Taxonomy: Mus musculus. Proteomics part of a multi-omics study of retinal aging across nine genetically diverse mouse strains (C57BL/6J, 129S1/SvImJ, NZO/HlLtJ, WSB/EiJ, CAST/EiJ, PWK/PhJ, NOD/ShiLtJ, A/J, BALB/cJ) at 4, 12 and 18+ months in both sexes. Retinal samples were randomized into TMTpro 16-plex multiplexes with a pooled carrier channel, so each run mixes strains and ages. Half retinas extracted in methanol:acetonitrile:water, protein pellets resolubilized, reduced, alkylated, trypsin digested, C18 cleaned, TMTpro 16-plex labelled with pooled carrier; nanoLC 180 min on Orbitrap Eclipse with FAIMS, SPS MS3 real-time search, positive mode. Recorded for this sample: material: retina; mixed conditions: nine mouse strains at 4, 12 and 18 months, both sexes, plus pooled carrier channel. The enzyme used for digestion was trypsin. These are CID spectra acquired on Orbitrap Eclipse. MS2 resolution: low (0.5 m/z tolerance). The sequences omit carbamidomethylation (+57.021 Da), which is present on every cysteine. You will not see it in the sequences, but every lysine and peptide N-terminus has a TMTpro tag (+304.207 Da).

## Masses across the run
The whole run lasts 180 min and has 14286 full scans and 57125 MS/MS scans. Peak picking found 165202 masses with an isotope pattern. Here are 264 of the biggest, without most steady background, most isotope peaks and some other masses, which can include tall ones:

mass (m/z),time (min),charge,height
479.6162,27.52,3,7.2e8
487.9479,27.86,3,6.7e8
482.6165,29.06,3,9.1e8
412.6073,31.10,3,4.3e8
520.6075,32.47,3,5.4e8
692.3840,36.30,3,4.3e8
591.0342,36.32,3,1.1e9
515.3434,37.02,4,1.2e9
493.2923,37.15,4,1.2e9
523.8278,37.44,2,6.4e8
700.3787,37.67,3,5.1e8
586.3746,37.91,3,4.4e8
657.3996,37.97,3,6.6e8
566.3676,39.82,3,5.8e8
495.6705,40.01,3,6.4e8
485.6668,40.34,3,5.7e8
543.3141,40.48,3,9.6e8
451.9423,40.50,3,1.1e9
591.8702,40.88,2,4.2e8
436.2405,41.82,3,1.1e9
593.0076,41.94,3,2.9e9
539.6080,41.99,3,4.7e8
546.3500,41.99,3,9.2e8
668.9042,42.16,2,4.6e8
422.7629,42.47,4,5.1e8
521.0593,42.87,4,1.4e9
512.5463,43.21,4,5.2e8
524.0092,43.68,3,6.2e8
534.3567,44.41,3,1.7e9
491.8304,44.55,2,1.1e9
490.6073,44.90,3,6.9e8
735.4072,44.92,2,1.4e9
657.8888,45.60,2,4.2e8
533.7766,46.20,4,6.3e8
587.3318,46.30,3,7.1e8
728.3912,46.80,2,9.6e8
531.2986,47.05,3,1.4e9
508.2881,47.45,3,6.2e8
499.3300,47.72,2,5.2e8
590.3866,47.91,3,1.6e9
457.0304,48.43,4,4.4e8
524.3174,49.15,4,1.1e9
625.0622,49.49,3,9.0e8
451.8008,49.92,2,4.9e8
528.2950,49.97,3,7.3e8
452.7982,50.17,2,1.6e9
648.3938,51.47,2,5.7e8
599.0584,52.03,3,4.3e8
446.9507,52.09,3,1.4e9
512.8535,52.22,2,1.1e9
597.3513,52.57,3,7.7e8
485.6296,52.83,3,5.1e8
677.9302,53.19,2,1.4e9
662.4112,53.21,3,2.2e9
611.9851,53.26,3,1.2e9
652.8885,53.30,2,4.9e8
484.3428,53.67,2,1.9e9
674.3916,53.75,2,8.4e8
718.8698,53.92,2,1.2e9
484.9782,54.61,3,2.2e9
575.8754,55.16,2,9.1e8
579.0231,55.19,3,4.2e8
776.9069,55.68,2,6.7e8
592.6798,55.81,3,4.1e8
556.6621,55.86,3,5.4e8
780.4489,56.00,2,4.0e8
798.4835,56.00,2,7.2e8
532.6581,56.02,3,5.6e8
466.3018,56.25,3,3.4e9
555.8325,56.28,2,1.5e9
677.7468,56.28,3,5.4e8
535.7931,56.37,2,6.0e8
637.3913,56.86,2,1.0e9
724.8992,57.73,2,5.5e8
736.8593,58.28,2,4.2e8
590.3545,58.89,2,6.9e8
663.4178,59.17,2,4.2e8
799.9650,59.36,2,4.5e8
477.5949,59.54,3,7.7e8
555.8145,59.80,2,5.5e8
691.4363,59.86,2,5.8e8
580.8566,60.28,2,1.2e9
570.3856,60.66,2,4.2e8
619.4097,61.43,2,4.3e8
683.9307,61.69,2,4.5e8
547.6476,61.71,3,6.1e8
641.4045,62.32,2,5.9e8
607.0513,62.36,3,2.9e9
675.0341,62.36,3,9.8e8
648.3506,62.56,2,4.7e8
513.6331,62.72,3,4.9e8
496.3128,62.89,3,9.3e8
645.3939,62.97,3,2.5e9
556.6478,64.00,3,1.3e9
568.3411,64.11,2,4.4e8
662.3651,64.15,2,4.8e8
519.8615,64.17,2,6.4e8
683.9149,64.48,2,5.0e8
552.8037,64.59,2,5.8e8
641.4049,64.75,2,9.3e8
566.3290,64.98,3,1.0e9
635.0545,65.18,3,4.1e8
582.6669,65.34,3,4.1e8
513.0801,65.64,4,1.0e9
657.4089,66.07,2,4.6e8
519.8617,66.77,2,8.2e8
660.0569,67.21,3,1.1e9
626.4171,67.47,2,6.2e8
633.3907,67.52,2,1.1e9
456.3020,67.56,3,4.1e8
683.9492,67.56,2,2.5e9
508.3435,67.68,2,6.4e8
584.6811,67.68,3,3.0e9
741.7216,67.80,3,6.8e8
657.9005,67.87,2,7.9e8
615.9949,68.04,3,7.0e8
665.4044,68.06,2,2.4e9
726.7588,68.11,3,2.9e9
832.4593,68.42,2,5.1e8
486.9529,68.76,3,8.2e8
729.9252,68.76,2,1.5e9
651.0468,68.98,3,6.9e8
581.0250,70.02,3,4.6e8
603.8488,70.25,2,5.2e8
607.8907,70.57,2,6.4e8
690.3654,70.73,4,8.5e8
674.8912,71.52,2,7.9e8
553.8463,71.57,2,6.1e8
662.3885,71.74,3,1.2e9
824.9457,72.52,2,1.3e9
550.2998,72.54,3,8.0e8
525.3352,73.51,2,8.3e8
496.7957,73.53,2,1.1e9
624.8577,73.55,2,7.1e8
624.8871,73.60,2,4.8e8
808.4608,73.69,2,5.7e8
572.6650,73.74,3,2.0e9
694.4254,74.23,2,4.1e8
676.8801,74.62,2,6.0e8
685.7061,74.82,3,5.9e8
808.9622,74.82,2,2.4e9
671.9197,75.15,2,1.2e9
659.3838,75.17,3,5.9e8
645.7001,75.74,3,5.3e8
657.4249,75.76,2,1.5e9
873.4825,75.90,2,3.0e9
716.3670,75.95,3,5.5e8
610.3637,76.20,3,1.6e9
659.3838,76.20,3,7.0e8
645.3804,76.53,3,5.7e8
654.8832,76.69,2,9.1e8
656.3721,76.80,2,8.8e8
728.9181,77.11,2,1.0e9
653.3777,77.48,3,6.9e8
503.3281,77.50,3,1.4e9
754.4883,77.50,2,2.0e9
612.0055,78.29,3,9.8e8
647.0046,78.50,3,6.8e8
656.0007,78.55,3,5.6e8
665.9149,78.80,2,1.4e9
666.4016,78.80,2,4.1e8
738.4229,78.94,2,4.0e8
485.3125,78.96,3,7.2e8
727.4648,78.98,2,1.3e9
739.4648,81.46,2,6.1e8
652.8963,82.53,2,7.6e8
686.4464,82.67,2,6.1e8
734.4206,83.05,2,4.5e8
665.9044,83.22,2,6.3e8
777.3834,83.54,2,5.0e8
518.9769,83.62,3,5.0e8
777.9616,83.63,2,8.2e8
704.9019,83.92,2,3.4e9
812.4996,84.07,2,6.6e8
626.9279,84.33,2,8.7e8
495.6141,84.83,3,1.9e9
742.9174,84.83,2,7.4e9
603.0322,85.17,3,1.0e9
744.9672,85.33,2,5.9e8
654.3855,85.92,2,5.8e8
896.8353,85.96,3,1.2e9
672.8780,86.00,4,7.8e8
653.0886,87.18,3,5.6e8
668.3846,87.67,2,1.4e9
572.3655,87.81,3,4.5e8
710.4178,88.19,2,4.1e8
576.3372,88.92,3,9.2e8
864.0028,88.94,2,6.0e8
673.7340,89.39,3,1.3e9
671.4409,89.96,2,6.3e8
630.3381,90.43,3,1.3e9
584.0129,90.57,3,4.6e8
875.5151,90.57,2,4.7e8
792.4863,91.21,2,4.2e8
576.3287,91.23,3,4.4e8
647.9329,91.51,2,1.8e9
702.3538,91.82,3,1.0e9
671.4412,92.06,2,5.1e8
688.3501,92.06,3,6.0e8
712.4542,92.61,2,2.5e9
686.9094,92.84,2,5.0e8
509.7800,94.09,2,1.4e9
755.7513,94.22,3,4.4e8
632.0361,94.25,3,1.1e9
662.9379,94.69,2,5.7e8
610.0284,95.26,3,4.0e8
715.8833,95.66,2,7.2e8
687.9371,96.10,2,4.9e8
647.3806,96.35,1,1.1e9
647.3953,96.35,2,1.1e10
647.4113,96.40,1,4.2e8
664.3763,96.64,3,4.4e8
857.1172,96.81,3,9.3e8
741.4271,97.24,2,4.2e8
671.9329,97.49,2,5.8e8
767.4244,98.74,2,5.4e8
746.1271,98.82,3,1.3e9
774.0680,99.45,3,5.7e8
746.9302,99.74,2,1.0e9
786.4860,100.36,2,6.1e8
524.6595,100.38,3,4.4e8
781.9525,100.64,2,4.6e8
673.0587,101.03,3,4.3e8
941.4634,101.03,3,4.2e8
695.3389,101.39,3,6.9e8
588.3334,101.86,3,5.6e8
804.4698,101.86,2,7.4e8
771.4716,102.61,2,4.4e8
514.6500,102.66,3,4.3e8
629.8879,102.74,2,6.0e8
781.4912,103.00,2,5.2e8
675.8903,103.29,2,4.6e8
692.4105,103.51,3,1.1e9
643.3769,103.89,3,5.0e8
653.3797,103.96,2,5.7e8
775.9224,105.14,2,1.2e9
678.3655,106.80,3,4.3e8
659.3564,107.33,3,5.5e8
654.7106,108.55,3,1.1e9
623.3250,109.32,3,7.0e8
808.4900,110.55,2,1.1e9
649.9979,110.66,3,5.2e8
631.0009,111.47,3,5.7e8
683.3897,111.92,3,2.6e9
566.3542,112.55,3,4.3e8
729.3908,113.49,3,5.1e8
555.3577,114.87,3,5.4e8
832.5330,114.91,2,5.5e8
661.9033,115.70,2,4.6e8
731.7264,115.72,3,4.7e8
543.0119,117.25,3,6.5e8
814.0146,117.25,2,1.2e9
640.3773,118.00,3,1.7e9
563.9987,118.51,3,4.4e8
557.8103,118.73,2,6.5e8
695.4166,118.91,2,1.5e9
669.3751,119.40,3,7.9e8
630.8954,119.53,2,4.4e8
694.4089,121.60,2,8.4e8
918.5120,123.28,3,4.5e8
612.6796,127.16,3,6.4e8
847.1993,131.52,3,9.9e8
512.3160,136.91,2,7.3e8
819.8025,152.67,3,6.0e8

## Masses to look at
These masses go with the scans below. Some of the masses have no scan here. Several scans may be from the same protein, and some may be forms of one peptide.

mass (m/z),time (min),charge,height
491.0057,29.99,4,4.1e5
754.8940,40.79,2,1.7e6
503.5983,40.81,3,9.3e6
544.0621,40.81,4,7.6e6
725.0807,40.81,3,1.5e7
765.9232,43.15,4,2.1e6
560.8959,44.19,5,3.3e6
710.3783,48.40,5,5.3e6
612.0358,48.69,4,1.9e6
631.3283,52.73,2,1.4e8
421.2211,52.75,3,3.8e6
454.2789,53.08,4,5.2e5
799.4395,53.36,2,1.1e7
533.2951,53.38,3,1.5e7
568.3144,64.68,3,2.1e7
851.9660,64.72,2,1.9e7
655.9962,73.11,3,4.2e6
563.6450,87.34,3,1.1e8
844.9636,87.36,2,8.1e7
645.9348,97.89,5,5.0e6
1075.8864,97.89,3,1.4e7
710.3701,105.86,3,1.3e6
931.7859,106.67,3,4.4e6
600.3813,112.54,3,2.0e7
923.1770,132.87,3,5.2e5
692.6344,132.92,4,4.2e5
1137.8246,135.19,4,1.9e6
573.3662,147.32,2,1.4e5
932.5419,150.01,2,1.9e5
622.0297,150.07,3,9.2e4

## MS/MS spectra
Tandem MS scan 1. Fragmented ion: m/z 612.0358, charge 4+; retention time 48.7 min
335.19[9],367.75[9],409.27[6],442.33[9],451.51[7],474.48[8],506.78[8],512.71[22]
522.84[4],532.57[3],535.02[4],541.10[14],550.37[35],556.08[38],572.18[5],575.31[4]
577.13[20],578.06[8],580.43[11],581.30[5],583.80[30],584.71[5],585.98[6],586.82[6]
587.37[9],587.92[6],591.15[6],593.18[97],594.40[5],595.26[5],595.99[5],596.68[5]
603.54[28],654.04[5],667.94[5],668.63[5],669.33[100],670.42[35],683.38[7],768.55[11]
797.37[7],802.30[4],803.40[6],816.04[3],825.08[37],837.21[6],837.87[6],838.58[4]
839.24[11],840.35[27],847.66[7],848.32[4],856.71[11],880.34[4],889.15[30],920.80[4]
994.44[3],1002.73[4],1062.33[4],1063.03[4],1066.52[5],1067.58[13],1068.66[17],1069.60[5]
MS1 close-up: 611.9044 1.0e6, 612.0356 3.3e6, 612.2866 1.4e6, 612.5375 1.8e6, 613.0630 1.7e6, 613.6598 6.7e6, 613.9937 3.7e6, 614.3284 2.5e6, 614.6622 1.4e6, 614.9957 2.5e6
Best match: HYECSTDHSNLQPYFSR (99%)
Peak identities:
409.27  y3
572.18  y4
669.33  y5
335.19  y5 2+
797.37  y6
556.08  y9 2+
856.71  y14 2+
442.33  b1
367.75  b3 2+
667.94  b8 2+
768.55  b10 2+
825.08  b11 2+
550.37  b11 3+
889.15  b12 2+
593.18  b12 3+
587.37  b2-H2O
512.71  y8 2+ or b10 3+
670.42  y5 isotope

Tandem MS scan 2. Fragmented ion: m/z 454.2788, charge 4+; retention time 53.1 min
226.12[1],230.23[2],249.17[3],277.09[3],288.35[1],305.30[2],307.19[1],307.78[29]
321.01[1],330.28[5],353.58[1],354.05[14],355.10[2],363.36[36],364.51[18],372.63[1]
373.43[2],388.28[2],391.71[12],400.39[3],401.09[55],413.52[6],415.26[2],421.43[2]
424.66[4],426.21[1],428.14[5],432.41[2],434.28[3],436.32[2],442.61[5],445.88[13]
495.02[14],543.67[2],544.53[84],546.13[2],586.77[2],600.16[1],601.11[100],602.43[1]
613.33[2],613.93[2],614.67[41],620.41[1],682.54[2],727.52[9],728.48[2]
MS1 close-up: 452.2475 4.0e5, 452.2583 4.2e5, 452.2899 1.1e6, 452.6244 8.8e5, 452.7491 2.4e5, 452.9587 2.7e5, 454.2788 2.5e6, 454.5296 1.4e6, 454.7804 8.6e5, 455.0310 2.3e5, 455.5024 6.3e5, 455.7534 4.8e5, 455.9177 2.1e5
Best match: RLNHYVLYK (95%)
Peak identities:
614.67  y2
307.78  y2 2+
727.52  y3
413.52  b4 2+
495.02  b5 2+
544.53  b6 2+
363.36  b6 3+
601.11  b7 2+
401.09  b7 3+
682.54  b8 2+
434.28  y1-NH3
728.48  y3 isotope

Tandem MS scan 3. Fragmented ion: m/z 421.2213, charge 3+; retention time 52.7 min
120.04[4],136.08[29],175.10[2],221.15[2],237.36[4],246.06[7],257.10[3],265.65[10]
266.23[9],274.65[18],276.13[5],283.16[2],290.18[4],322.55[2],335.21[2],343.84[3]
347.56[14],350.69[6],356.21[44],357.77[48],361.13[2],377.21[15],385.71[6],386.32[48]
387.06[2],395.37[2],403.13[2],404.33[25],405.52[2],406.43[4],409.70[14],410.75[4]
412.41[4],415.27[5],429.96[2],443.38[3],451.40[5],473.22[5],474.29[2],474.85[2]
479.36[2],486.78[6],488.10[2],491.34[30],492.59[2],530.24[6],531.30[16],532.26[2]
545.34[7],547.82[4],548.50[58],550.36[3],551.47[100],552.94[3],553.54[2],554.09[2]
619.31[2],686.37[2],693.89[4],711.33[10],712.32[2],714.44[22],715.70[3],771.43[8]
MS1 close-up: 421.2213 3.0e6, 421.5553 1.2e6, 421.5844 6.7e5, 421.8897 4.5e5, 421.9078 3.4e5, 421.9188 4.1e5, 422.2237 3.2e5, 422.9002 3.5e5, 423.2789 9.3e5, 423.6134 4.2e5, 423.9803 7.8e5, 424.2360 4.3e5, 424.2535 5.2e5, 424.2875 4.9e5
Best match: VFYGNSDR (99%)
Peak identities:
175.10  y1
290.18  y2
377.21  y3
491.34  y4
274.65  y5 2+
711.33  y6
356.21  y6 2+
404.33  b1
551.47  b2
714.44  b3
357.77  b3 2+
771.43  b4
386.32  b4 2+
443.38  b5 2+
486.78  b6 2+
473.22  y4-H2O
530.24  y5-H2O
531.30  y5-NH3
265.65  y5-H2O 2+
120.04  imm(F)
136.08  imm(Y)
405.52  b1 isotope
474.29  y4-H2O isotope
532.26  y5-NH3 isotope
712.32  y6 isotope

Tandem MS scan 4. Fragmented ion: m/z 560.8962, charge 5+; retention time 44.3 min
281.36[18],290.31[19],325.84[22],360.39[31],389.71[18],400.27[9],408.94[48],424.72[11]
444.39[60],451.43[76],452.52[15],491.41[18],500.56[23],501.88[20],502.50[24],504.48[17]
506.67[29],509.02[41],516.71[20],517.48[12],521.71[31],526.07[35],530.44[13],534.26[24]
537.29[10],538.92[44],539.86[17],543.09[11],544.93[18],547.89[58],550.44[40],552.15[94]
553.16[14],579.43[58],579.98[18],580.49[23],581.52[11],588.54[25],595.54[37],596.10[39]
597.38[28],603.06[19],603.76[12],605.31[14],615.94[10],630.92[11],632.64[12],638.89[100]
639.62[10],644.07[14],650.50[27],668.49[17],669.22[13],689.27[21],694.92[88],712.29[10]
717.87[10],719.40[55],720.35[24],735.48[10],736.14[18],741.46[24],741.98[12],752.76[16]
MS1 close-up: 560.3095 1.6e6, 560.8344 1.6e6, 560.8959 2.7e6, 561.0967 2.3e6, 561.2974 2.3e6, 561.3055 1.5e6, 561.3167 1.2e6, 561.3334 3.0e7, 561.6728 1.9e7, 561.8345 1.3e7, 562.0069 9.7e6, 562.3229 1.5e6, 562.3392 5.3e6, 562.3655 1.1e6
Best match: DANNPAEN[+0.9840]GDAKTDQAQK (35%); else something unlisted (65%)
Peak identities:
451.43  y1
579.43  y2
650.50  y3
596.10  y11 3+
638.89  y12 3+
694.92  y14 3+
491.41  b2
605.31  b3
719.40  b4
452.52  y1 isotope
720.35  b4 isotope

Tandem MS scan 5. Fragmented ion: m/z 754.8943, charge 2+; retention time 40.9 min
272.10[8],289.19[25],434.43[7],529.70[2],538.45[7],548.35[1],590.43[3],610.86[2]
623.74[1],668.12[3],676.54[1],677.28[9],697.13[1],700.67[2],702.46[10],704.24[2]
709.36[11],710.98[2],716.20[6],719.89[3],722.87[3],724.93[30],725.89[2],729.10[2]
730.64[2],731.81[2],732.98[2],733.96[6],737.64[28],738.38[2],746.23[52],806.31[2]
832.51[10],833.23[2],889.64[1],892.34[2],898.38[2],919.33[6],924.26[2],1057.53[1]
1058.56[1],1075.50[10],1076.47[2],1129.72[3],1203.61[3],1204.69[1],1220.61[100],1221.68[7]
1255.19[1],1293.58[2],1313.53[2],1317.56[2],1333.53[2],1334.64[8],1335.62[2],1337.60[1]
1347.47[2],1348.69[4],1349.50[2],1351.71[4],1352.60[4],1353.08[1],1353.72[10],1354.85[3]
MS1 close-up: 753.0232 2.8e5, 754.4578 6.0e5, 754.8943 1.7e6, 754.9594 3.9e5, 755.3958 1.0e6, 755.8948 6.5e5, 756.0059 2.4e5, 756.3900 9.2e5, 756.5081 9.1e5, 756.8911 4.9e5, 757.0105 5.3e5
Best match: ERLELCDNR (99%)
Peak identities:
289.19  y2
677.28  y5
806.31  y6
919.33  y7
1075.50  y8
538.45  y8 2+
434.43  b1
590.43  b2
832.51  b4
1220.61  b7
610.86  b7 2+
1334.64  b8
272.10  y2-NH3
1203.61  b7-NH3
1317.56  b8-NH3
746.23  prec-H2O 2+
1076.47  y8 isotope
1204.69  b7-NH3 isotope
1221.68  b7 isotope
1335.62  b8 isotope

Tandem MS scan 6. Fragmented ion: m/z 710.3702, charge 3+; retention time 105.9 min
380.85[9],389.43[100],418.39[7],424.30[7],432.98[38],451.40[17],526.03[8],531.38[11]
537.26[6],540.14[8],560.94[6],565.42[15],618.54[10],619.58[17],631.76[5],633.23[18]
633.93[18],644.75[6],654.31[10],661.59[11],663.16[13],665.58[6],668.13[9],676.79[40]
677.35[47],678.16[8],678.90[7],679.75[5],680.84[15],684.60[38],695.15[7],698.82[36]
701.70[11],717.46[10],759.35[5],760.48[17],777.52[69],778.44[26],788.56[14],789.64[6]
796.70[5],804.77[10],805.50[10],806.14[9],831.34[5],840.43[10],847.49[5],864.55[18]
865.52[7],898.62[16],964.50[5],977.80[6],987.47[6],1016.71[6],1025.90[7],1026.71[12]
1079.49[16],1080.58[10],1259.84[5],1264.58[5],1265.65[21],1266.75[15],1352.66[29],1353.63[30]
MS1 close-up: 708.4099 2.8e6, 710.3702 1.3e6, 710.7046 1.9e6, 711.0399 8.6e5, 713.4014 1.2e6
Best match: IIWSCDWSPDNK (99%)
Peak identities:
451.40  y1
565.42  y2
777.52  y4
389.43  y4 2+
864.55  y5
432.98  y5 2+
526.03  y6 2+
418.39  b1
717.46  b3
964.50  b5
1079.49  b6
1265.65  b7
633.23  b7 2+
1352.66  b8
676.79  b8 2+
760.48  y4-NH3
668.13  b8-H2O 2+
531.38  b2 or b6-H2O 2+
778.44  y4 isotope
865.52  y5 isotope
1080.58  b6 isotope
1266.75  b7 isotope
1353.63  b8 isotope

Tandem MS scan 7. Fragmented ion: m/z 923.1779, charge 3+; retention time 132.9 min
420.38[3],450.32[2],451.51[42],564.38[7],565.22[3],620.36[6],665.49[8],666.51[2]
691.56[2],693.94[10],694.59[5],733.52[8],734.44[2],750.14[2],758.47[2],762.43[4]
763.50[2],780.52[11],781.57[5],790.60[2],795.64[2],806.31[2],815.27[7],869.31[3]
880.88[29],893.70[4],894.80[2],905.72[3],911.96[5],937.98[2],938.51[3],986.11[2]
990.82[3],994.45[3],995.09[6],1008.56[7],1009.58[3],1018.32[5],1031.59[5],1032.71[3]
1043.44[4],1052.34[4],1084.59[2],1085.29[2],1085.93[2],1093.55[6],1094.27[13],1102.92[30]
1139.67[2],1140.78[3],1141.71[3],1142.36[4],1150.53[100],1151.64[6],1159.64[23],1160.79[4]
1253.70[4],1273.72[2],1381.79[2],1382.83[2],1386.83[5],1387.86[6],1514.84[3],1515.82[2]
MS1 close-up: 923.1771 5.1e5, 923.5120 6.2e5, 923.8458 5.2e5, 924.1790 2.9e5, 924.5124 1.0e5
Best match: DSILGQLQNLQNMDLDTIK (99%)
Peak identities:
451.51  y1
564.38  y2
665.49  y3
780.52  y4
893.70  y5
1008.56  y6
1139.67  y7
1253.70  y8
1381.79  y9
420.38  b1
620.36  b3
733.52  b4
1031.59  b7
1159.64  b8
1273.72  b9
1386.83  b10
693.94  b10 2+
1514.84  b11
880.88  b13 2+
1102.92  b17 2+
1093.55  b17-H2O 2+
1150.53  b18-H2O 2+
565.22  y2 isotope
666.51  y3 isotope
734.44  b4 isotope
781.57  y4 isotope
894.80  y5 isotope
1009.58  y6 isotope
1032.71  b7 isotope
1160.79  b8 isotope
1387.86  b10 isotope
1515.82  b11 isotope

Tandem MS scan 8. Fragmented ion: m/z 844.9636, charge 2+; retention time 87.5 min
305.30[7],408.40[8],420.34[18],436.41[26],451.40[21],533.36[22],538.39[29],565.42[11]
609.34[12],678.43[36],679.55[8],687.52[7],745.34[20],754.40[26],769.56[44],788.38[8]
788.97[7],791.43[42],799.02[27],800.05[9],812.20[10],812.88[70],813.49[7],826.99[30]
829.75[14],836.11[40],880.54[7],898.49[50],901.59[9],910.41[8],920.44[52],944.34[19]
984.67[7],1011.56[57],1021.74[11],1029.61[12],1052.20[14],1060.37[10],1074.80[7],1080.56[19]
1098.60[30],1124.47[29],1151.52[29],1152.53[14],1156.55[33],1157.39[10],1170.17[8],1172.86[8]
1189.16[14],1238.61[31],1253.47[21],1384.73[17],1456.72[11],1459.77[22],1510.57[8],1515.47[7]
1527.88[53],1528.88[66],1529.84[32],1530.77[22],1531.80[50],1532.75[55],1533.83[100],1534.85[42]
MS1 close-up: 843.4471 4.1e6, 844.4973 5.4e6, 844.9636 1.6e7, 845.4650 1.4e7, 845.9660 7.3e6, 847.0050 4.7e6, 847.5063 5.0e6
Best match: MELLECASK (99%)
Peak identities:
451.40  y1
538.39  y2
609.34  y3
769.56  y4
898.49  y5
1011.56  y6
436.41  b1
565.42  b2
678.43  b3
791.43  b4
920.44  b5
1080.56  b6
1151.52  b7
1238.61  b8
880.54  y5-H2O
408.40  a1
836.11  prec-H2O 2+
679.55  b3 isotope
1152.53  b7 isotope

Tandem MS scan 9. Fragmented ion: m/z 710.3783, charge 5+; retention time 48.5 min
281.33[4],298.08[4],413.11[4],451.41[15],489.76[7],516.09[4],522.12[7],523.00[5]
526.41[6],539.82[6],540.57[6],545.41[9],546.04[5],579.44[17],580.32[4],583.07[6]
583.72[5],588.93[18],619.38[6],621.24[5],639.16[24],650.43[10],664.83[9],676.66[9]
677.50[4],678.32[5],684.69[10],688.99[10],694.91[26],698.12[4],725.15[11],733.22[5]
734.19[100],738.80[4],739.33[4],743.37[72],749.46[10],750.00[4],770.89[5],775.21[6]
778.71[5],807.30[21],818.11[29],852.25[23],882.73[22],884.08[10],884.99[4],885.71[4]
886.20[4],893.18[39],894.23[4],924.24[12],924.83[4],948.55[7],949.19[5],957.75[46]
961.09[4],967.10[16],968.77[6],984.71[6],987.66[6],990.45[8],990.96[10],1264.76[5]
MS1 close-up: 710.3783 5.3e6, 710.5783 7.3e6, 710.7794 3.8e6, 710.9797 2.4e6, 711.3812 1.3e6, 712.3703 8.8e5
Best match: ADAGKDANN[+0.9840]PAENGDAKTDQAQK at M+1 (45%); else ADAGKDAN[+0.9840]NPAENGDAKTDQAQK at M+1 (40%); else something unlisted (15%)
Peak identities, taking the likeliest candidate:
451.41  y1
579.44  y2
650.43  y3
749.46  y8 2+
807.30  y9 2+
619.38  b4
526.41  b5 2+
676.66  b8 2+
734.19  b9 2+
818.11  b11 2+
882.73  b12 2+
852.25  b17 3+
924.24  b19 3+
580.32  y2 isotope

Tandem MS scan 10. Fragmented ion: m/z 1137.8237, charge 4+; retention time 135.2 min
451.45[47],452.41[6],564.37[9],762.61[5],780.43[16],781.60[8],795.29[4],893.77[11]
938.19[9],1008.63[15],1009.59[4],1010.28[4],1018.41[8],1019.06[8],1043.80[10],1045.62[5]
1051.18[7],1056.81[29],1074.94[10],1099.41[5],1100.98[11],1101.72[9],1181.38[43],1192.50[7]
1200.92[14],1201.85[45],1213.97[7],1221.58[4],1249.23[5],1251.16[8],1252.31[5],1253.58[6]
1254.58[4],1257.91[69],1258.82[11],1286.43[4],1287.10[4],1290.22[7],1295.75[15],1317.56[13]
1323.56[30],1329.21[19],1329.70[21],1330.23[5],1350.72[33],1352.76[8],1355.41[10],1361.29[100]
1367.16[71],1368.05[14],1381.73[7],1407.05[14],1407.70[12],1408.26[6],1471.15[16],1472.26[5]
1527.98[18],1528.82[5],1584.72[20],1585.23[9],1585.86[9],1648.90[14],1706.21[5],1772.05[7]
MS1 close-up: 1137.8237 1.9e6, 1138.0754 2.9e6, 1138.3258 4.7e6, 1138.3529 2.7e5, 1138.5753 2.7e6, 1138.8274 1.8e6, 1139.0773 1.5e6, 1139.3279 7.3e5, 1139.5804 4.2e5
Relative to scan 7, this peptide measures about 1780.75 Da heavier. The peaks in common include that scan's y1, y2, y4, y5, y6, y8 and y9. Shifted by that mass, divided by the ion's charge: scan 7's b10 2+ to 1584.72 (b22 2+ here).
Best match: MVDEDQDEEEEKDSILGQLQNLQNMDLDTIK (99%)
Peak identities:
451.45  y1
564.37  y2
780.43  y4
893.77  y5
1008.63  y6
1253.58  y8
1381.73  y9
1018.41  y15 2+
1074.94  y16 2+
1043.80  b12 2+
1100.98  b13 2+
1200.92  b15 2+
1257.91  b16 2+
1286.43  b17 2+
1407.05  b19 2+
1471.15  b20 2+
1527.98  b21 2+
1584.72  b22 2+
452.41  y1 isotope
781.60  y4 isotope
1009.59  y6 isotope
1254.58  y8 isotope

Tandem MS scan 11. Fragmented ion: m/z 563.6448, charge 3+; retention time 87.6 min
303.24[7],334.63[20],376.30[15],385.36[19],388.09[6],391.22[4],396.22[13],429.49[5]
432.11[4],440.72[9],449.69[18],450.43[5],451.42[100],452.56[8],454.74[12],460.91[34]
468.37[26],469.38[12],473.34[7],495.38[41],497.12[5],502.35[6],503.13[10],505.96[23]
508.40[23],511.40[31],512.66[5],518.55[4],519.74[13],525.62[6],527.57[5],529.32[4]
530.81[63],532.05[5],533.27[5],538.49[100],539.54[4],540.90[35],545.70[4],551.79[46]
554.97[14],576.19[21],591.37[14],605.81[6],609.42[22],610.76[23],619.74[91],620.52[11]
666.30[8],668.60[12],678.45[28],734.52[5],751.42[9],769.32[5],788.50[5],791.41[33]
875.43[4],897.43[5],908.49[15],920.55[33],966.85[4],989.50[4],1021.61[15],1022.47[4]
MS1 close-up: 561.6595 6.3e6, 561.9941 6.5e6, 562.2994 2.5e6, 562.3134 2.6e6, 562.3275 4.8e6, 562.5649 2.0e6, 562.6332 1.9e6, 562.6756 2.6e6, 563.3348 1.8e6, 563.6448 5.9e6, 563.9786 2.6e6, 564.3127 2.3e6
The same neutral mass as scan 8, at another charge and at about the same time. Recurring here: scan 8's b3, b4, b5, y1, y2, y3 and y4.
Best match: MELLECASK (99%)
Peak identities:
451.42  y1
538.49  y2
609.42  y3
769.32  y4
385.36  y4 2+
449.69  y5 2+
678.45  b3
791.41  b4
396.22  b4 2+
920.55  b5
460.91  b5 2+
540.90  b6 2+
619.74  b8 2+
591.37  y3-H2O
751.42  y4-H2O
376.30  y4-H2O 2+
452.56  y1 isotope
539.54  y2 isotope

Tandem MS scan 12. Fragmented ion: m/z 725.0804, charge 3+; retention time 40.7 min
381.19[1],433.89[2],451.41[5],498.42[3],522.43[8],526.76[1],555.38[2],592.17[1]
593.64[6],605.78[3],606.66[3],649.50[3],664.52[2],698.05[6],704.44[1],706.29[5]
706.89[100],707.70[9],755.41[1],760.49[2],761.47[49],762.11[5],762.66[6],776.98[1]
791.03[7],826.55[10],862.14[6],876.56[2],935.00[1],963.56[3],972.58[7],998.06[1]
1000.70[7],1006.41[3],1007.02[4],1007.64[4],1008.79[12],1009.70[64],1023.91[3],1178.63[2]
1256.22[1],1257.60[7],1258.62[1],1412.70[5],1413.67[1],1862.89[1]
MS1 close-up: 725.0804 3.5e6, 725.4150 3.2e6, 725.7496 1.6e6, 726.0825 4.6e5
Best match: KEEGGTSDPAAAK (99%)
Peak identities:
451.41  y1
522.43  y2
593.64  y3
664.52  y4
761.47  y5
876.56  y6
963.56  y7
1178.63  y10
498.42  b3 2+
605.78  b6 2+
649.50  b7 2+
1412.70  b8
706.89  b8 2+
791.03  b10 2+
826.55  b11 2+
862.14  b12 2+
698.05  b8-H2O 2+
1413.67  b8 isotope

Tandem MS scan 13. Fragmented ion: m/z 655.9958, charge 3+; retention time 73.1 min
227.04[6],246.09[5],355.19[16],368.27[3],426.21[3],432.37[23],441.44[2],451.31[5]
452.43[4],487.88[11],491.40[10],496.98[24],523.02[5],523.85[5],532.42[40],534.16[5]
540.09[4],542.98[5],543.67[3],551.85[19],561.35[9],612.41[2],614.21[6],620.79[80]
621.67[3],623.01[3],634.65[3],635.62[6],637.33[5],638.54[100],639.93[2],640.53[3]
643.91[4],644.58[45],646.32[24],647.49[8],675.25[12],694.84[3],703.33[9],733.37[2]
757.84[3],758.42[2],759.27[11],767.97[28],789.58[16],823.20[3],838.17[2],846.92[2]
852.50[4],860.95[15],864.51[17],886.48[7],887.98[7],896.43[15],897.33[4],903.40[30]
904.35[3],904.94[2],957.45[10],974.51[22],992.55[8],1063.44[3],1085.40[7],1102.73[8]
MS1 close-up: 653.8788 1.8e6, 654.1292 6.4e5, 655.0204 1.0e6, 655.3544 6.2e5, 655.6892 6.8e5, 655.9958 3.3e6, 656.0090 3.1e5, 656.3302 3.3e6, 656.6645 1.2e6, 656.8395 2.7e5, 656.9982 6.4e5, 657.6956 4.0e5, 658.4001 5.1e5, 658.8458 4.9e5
Best match: SVFPEQANNNEWAR (99%)
Peak identities:
432.37  y3
561.35  y4
675.25  y5
789.58  y6
903.40  y7
974.51  y8
487.88  y8 2+
1102.73  y9
551.85  y9 2+
491.40  b2
638.54  b3
864.51  b5
992.55  b6
496.98  b6 2+
532.42  b7 2+
646.32  b9 2+
703.33  b10 2+
767.97  b11 2+
860.95  b12 2+
896.43  b13 2+
957.45  y8-NH3
759.27  b11-H2O 2+
904.35  y7 isotope

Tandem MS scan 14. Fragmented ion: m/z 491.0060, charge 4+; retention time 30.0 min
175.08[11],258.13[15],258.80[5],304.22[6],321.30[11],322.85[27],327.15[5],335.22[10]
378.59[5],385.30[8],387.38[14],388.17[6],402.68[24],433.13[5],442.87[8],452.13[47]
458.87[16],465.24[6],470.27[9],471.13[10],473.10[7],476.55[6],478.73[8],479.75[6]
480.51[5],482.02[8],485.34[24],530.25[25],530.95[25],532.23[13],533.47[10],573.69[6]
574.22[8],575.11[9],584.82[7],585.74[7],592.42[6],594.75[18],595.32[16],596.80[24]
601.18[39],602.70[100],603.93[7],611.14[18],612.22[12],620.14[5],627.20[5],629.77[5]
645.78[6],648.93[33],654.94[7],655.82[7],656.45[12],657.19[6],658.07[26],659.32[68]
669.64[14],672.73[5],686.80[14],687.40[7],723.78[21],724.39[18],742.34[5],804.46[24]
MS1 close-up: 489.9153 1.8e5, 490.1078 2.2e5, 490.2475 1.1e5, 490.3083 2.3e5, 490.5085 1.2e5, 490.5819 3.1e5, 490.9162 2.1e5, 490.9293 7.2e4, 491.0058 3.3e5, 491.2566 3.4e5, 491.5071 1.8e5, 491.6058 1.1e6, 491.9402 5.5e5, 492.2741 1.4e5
Best match: RQPEEDEEELARR (99%)
Peak identities:
175.08  y1
322.85  y5 2+
387.38  y6 2+
452.13  y7 2+
573.69  y9 2+
686.80  y11 2+
530.25  b6 2+
594.75  b7 2+
659.32  b8 2+
723.78  b9 2+

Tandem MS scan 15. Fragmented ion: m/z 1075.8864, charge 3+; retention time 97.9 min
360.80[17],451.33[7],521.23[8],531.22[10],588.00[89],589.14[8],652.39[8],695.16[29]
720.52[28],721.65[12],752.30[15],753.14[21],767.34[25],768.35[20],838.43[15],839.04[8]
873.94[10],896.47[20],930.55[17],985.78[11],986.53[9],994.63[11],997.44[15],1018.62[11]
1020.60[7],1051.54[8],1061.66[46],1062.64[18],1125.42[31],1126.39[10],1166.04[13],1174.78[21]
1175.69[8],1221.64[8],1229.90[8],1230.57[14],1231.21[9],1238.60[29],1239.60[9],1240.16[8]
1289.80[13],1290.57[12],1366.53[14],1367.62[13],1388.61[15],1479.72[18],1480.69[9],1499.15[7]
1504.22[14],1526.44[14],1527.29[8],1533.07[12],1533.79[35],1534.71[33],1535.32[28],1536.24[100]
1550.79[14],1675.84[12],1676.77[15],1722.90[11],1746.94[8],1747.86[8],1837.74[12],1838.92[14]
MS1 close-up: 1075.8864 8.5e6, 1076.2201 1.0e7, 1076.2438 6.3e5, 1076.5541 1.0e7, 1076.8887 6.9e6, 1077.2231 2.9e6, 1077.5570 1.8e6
Best match: SEMDETQIQLAGDDVDLPEDLRK (99%)
Peak identities:
451.33  y1
720.52  y3
360.80  y3 2+
1061.66  y6
1174.78  y7
588.00  y7 2+
1289.80  y8
1675.84  y12
838.43  y12 2+
1746.94  y13
873.94  y13 2+
930.55  y14 2+
994.63  y15 2+
1051.54  y16 2+
1166.04  y18 2+
1230.57  y19 2+
521.23  b2
652.39  b3
767.34  b4
896.47  b5
997.44  b6
1125.42  b7
1238.60  b8
1366.53  b9
1479.72  b10
1550.79  b11
1722.90  b13
1837.74  b14
985.78  y15-H2O 2+
695.16  y9 2+ or y16-H2O 3+
721.65  y3 isotope
1062.64  y6 isotope
1126.39  b7 isotope
1175.69  y7 isotope
1239.60  b8 isotope
1367.62  b9 isotope
1480.69  b10 isotope
1676.77  y12 isotope
1747.86  y13 isotope
1838.92  b14 isotope

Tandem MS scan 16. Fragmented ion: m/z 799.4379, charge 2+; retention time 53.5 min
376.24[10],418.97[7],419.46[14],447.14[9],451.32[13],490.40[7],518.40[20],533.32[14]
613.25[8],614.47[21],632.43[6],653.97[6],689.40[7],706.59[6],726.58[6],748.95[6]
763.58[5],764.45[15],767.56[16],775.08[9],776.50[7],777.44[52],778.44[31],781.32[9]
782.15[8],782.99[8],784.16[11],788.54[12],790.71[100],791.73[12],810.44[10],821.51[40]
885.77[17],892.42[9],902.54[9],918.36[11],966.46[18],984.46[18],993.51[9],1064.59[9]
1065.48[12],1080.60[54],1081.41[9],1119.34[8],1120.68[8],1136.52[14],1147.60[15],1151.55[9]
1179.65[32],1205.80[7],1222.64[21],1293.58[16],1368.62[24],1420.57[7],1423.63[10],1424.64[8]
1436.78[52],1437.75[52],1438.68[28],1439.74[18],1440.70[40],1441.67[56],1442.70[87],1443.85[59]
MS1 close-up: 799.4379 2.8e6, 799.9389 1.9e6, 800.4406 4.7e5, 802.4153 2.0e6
Best match: AAASTDYYK (90%)
Peak identities:
451.32  y1
614.47  y2
777.44  y3
892.42  y4
993.51  y5
1080.60  y6
1151.55  y7
1222.64  y8
376.24  b1
518.40  b3
706.59  b5
821.51  b6
984.46  b7
1147.60  b8
689.40  b5-NH3
966.46  b7-H2O
419.46  a2
490.40  a3
790.71  prec-H2O 2+
778.44  y3 isotope
1081.41  y6 isotope

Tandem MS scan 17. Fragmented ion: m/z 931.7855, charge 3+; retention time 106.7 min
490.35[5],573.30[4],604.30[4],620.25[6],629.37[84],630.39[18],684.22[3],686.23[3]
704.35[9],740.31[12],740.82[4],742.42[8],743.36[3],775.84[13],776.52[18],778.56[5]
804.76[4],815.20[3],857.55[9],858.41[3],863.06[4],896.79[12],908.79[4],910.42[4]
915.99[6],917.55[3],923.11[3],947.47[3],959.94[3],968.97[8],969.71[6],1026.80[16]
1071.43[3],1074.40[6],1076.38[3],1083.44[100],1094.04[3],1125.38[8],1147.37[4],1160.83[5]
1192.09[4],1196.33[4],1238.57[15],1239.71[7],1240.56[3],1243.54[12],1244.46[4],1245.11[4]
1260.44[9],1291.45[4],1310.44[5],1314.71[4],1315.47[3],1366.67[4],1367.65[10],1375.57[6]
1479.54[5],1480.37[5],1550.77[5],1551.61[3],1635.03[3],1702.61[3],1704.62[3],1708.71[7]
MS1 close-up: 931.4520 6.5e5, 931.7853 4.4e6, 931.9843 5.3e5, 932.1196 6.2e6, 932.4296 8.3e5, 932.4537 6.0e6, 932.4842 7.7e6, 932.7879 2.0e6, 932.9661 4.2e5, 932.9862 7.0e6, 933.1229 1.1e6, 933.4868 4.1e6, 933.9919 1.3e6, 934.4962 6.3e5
Compared with scan 15, the neutral mass is about 432.30 Da lighter. The peaks in common include that scan's b7, b8, b9 and b11. Moved by the same mass: that scan's y6 to 629.37 (y5 here), y7 to 742.42 (y6 here), y8 to 857.55 (y7 here), y12 to 1243.54 (y11 here), y13 to 1314.71 (y12 here).
Best match: SEMDETQIQLAGDDVDLPEDLR (90%)
Peak identities:
629.37  y5
742.42  y6
857.55  y7
1243.54  y11
1314.71  y12
778.56  y14 2+
1125.38  b7
1238.57  b8
1366.67  b9
740.31  b10 2+
1550.77  b11
775.84  b11 2+
968.97  b15 2+
1026.80  b16 2+
1083.44  b17 2+
910.42  b14-H2O 2+
959.94  b15-H2O 2+
630.39  y5 isotope
743.36  y6 isotope
858.41  y7 isotope
1239.71  b8 isotope
1244.46  y11 isotope
1551.61  b11 isotope

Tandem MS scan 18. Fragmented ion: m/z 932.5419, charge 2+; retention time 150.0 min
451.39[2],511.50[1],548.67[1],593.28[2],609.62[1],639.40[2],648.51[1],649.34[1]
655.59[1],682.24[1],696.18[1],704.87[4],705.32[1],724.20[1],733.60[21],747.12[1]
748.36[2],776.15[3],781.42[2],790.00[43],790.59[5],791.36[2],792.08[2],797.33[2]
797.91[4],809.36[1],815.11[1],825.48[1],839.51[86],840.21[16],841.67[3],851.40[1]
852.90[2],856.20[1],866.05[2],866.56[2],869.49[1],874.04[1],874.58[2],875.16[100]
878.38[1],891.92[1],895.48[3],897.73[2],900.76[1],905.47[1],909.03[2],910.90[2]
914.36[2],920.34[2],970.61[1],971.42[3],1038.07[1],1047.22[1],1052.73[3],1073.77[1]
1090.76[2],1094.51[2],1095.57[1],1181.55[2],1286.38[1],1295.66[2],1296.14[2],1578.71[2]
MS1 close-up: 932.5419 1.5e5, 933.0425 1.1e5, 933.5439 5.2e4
Best match: YTIGLNESLLGIVAP (85%); else something unlisted (15%)
Peak identities:
733.60  b11 2+

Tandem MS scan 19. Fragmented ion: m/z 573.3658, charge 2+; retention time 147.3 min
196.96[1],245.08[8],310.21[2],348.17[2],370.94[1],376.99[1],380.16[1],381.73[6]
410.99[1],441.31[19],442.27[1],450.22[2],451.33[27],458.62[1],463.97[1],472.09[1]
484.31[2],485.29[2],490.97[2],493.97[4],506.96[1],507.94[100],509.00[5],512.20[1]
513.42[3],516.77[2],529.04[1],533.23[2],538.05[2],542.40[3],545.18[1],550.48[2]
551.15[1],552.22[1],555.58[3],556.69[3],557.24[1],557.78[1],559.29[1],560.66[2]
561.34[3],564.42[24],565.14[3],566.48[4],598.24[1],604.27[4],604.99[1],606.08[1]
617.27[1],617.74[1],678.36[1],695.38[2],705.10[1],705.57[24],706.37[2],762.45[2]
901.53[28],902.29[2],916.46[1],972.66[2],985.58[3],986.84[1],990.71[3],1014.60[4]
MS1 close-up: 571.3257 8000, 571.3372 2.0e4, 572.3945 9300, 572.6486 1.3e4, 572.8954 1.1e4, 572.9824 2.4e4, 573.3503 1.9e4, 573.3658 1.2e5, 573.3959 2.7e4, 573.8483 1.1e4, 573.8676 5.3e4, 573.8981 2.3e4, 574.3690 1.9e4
Best match: WITPVLL (95%)
Peak identities:
245.08  y2
441.31  y4
542.40  y5
604.27  b2
705.57  b3
901.53  b5
1014.60  b6
564.42  prec-H2O 2+
442.27  y4 isotope
706.37  b3 isotope

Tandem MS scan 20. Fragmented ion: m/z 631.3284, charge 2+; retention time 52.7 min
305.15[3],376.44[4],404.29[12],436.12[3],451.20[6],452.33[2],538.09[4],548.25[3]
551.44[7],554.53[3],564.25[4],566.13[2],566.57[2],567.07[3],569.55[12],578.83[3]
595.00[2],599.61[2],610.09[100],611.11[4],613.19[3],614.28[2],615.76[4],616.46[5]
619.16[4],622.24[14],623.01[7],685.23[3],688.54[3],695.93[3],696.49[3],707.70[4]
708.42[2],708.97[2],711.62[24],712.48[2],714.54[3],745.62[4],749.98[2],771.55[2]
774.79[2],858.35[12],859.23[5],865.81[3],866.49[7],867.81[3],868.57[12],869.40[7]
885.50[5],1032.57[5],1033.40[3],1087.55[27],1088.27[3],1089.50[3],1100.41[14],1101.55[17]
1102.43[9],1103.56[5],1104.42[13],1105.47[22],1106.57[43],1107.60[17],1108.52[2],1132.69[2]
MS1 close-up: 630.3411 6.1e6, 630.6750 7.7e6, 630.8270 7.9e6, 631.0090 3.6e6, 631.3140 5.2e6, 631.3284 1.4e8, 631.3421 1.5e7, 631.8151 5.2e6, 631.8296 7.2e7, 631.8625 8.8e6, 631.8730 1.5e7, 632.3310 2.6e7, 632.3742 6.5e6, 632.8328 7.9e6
The same neutral mass as scan 3, in a different charge state and at about the same time. Recurring here: that scan's b1, b2, b3 and b4.
Best match: VFYGNSDR (99%)
Peak identities:
548.25  y5
858.35  y7
404.29  b1
551.44  b2
714.54  b3
771.55  b4
885.50  b5
1087.55  b7
696.49  b3-H2O
868.57  b5-NH3
622.24  prec-H2O 2+
859.23  y7 isotope
869.40  b5-NH3 isotope

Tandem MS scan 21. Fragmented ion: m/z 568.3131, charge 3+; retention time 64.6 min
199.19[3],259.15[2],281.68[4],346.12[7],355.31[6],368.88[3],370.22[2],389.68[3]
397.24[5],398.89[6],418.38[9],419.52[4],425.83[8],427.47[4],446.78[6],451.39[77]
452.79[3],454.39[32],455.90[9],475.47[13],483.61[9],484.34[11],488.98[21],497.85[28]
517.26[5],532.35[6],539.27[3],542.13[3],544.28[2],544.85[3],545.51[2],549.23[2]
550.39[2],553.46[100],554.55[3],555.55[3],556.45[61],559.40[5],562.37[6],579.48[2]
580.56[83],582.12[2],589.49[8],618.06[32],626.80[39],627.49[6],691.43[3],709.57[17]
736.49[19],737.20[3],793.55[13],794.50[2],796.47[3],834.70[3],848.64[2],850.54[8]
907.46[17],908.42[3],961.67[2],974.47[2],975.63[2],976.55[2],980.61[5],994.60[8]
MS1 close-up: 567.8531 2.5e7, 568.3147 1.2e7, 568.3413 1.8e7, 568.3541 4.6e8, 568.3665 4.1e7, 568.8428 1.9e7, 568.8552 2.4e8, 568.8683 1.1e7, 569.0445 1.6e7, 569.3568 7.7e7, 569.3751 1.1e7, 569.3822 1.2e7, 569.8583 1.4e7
Best match: NLGFGGGSEEK (99%)
Peak identities:
451.39  y1
580.56  y2
709.57  y3
355.31  y3 2+
796.47  y4
427.47  y5 2+
455.90  y6 2+
484.34  y7 2+
532.35  b2
589.49  b3
736.49  b4
793.55  b5
850.54  b6
425.83  b6 2+
907.46  b7
454.39  b7 2+
994.60  b8
497.85  b8 2+
626.80  b10 2+
691.43  y3-H2O
418.38  y5-H2O 2+
475.47  y7-H2O 2+
488.98  b8-H2O 2+
553.46  b9-H2O 2+
618.06  b10-H2O 2+
794.50  b5 isotope
908.42  b7 isotope

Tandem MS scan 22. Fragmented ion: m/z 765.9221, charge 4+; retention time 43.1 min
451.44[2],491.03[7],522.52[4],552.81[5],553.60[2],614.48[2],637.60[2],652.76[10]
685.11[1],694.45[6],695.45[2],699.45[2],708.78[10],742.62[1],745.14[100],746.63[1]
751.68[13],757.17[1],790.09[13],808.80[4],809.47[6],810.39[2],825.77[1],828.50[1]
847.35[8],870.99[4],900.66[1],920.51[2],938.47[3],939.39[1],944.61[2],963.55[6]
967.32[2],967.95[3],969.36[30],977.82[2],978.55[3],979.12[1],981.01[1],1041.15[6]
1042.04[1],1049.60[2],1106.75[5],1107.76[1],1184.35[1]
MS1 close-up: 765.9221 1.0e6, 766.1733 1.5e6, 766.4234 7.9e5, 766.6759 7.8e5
Best match: GKADAGKDANNPAEN[+0.9840]GDAK (95%)
Peak identities:
451.44  y1
522.52  y2
637.60  y3
809.47  y5
938.47  y6
1106.75  y8
1041.15  y15 2+
491.03  b4 2+
652.76  b11 3+
708.78  b13 3+
751.68  b14 3+
790.09  b15 3+
920.51  y6-H2O
969.36  b11-H2O 2+
810.39  y5 isotope
939.39  y6 isotope
1107.76  y8 isotope

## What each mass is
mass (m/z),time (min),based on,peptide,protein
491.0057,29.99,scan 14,RQPEEDEEELARR,Ap3d1
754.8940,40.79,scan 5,ERLELCDNR,Uqcrh
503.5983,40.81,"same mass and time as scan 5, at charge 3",ERLELCDNR,Uqcrh
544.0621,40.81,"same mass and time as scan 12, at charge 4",KEEGGTSDPAAAK,Cplx4
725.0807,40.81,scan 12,KEEGGTSDPAAAK,Cplx4
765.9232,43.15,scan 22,GKADAGKDANNPAEN[+0.9840]GDAK,Hmgn2
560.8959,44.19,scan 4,DANNPAEN[+0.9840]GDAKTDQAQK (only a guess),"Hmgn2, if the peptide is right"
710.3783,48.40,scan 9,ADAGKDANN[+0.9840]PAENGDAKTDQAQK at M+1 (uncertain),Hmgn2
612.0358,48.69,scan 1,HYECSTDHSNLQPYFSR,Crygd (or a close relative)
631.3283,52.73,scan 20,VFYGNSDR,Rs1
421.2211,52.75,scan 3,VFYGNSDR,Rs1
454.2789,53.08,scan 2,RLNHYVLYK,Psmd3
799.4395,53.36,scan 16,AAASTDYYK,Pdha1
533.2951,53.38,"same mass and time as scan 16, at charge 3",AAASTDYYK,Pdha1
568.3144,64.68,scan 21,NLGFGGGSEEK,Cplx4
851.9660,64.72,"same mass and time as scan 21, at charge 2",NLGFGGGSEEK,Cplx4
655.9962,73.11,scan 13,SVFPEQANNNEWAR,Psmd3
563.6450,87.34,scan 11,MELLECASK,Rs1
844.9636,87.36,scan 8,MELLECASK,Rs1
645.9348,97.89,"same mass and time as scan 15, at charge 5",SEMDETQIQLAGDDVDLPEDLRK,Cplx4
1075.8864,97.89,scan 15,SEMDETQIQLAGDDVDLPEDLRK,Cplx4
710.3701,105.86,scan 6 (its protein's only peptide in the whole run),IIWSCDWSPDNK,Elp2 (rests on one peptide)
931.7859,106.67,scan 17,SEMDETQIQLAGDDVDLPEDLR,Cplx4
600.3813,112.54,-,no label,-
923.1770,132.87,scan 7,DSILGQLQNLQNMDLDTIK,Cplx4
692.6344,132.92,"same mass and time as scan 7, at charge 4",DSILGQLQNLQNMDLDTIK,Cplx4
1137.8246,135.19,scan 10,MVDEDQDEEEEKDSILGQLQNLQNMDLDTIK,Cplx4
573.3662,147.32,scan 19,WITPVLL,Huwe1
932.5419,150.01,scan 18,YTIGLNESLLGIVAP,Eci1
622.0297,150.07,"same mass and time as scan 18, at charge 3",YTIGLNESLLGIVAP,Eci1

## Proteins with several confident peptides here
- Scans 2 and 13: 2 peptides of 26S proteasome non-ATPase regulatory subunit 3 (Psmd3, P14685). These scans cover residues 103-111 and 270-283 of its 530 residues.
- Scans 3, 8, 11 and 20: 2 peptides of Retinoschisin (Rs1, Q9Z1L4). These scans cover residues 175-182 and 214-222 of its 224 residues.
- Scans 7, 10, 12, 15, 17 and 21: 6 peptides of Complexin-4 (Cplx4, Q80WM3). These scans cover residues 15-38 and 86-139 of its 160 residues.
- Scans 9 and 22: 2 peptides of Non-histone chromosomal protein HMG-17 (Hmgn2, P09602). These scans cover residues 58-82 of its 90 residues. Scan 4 may belong here too.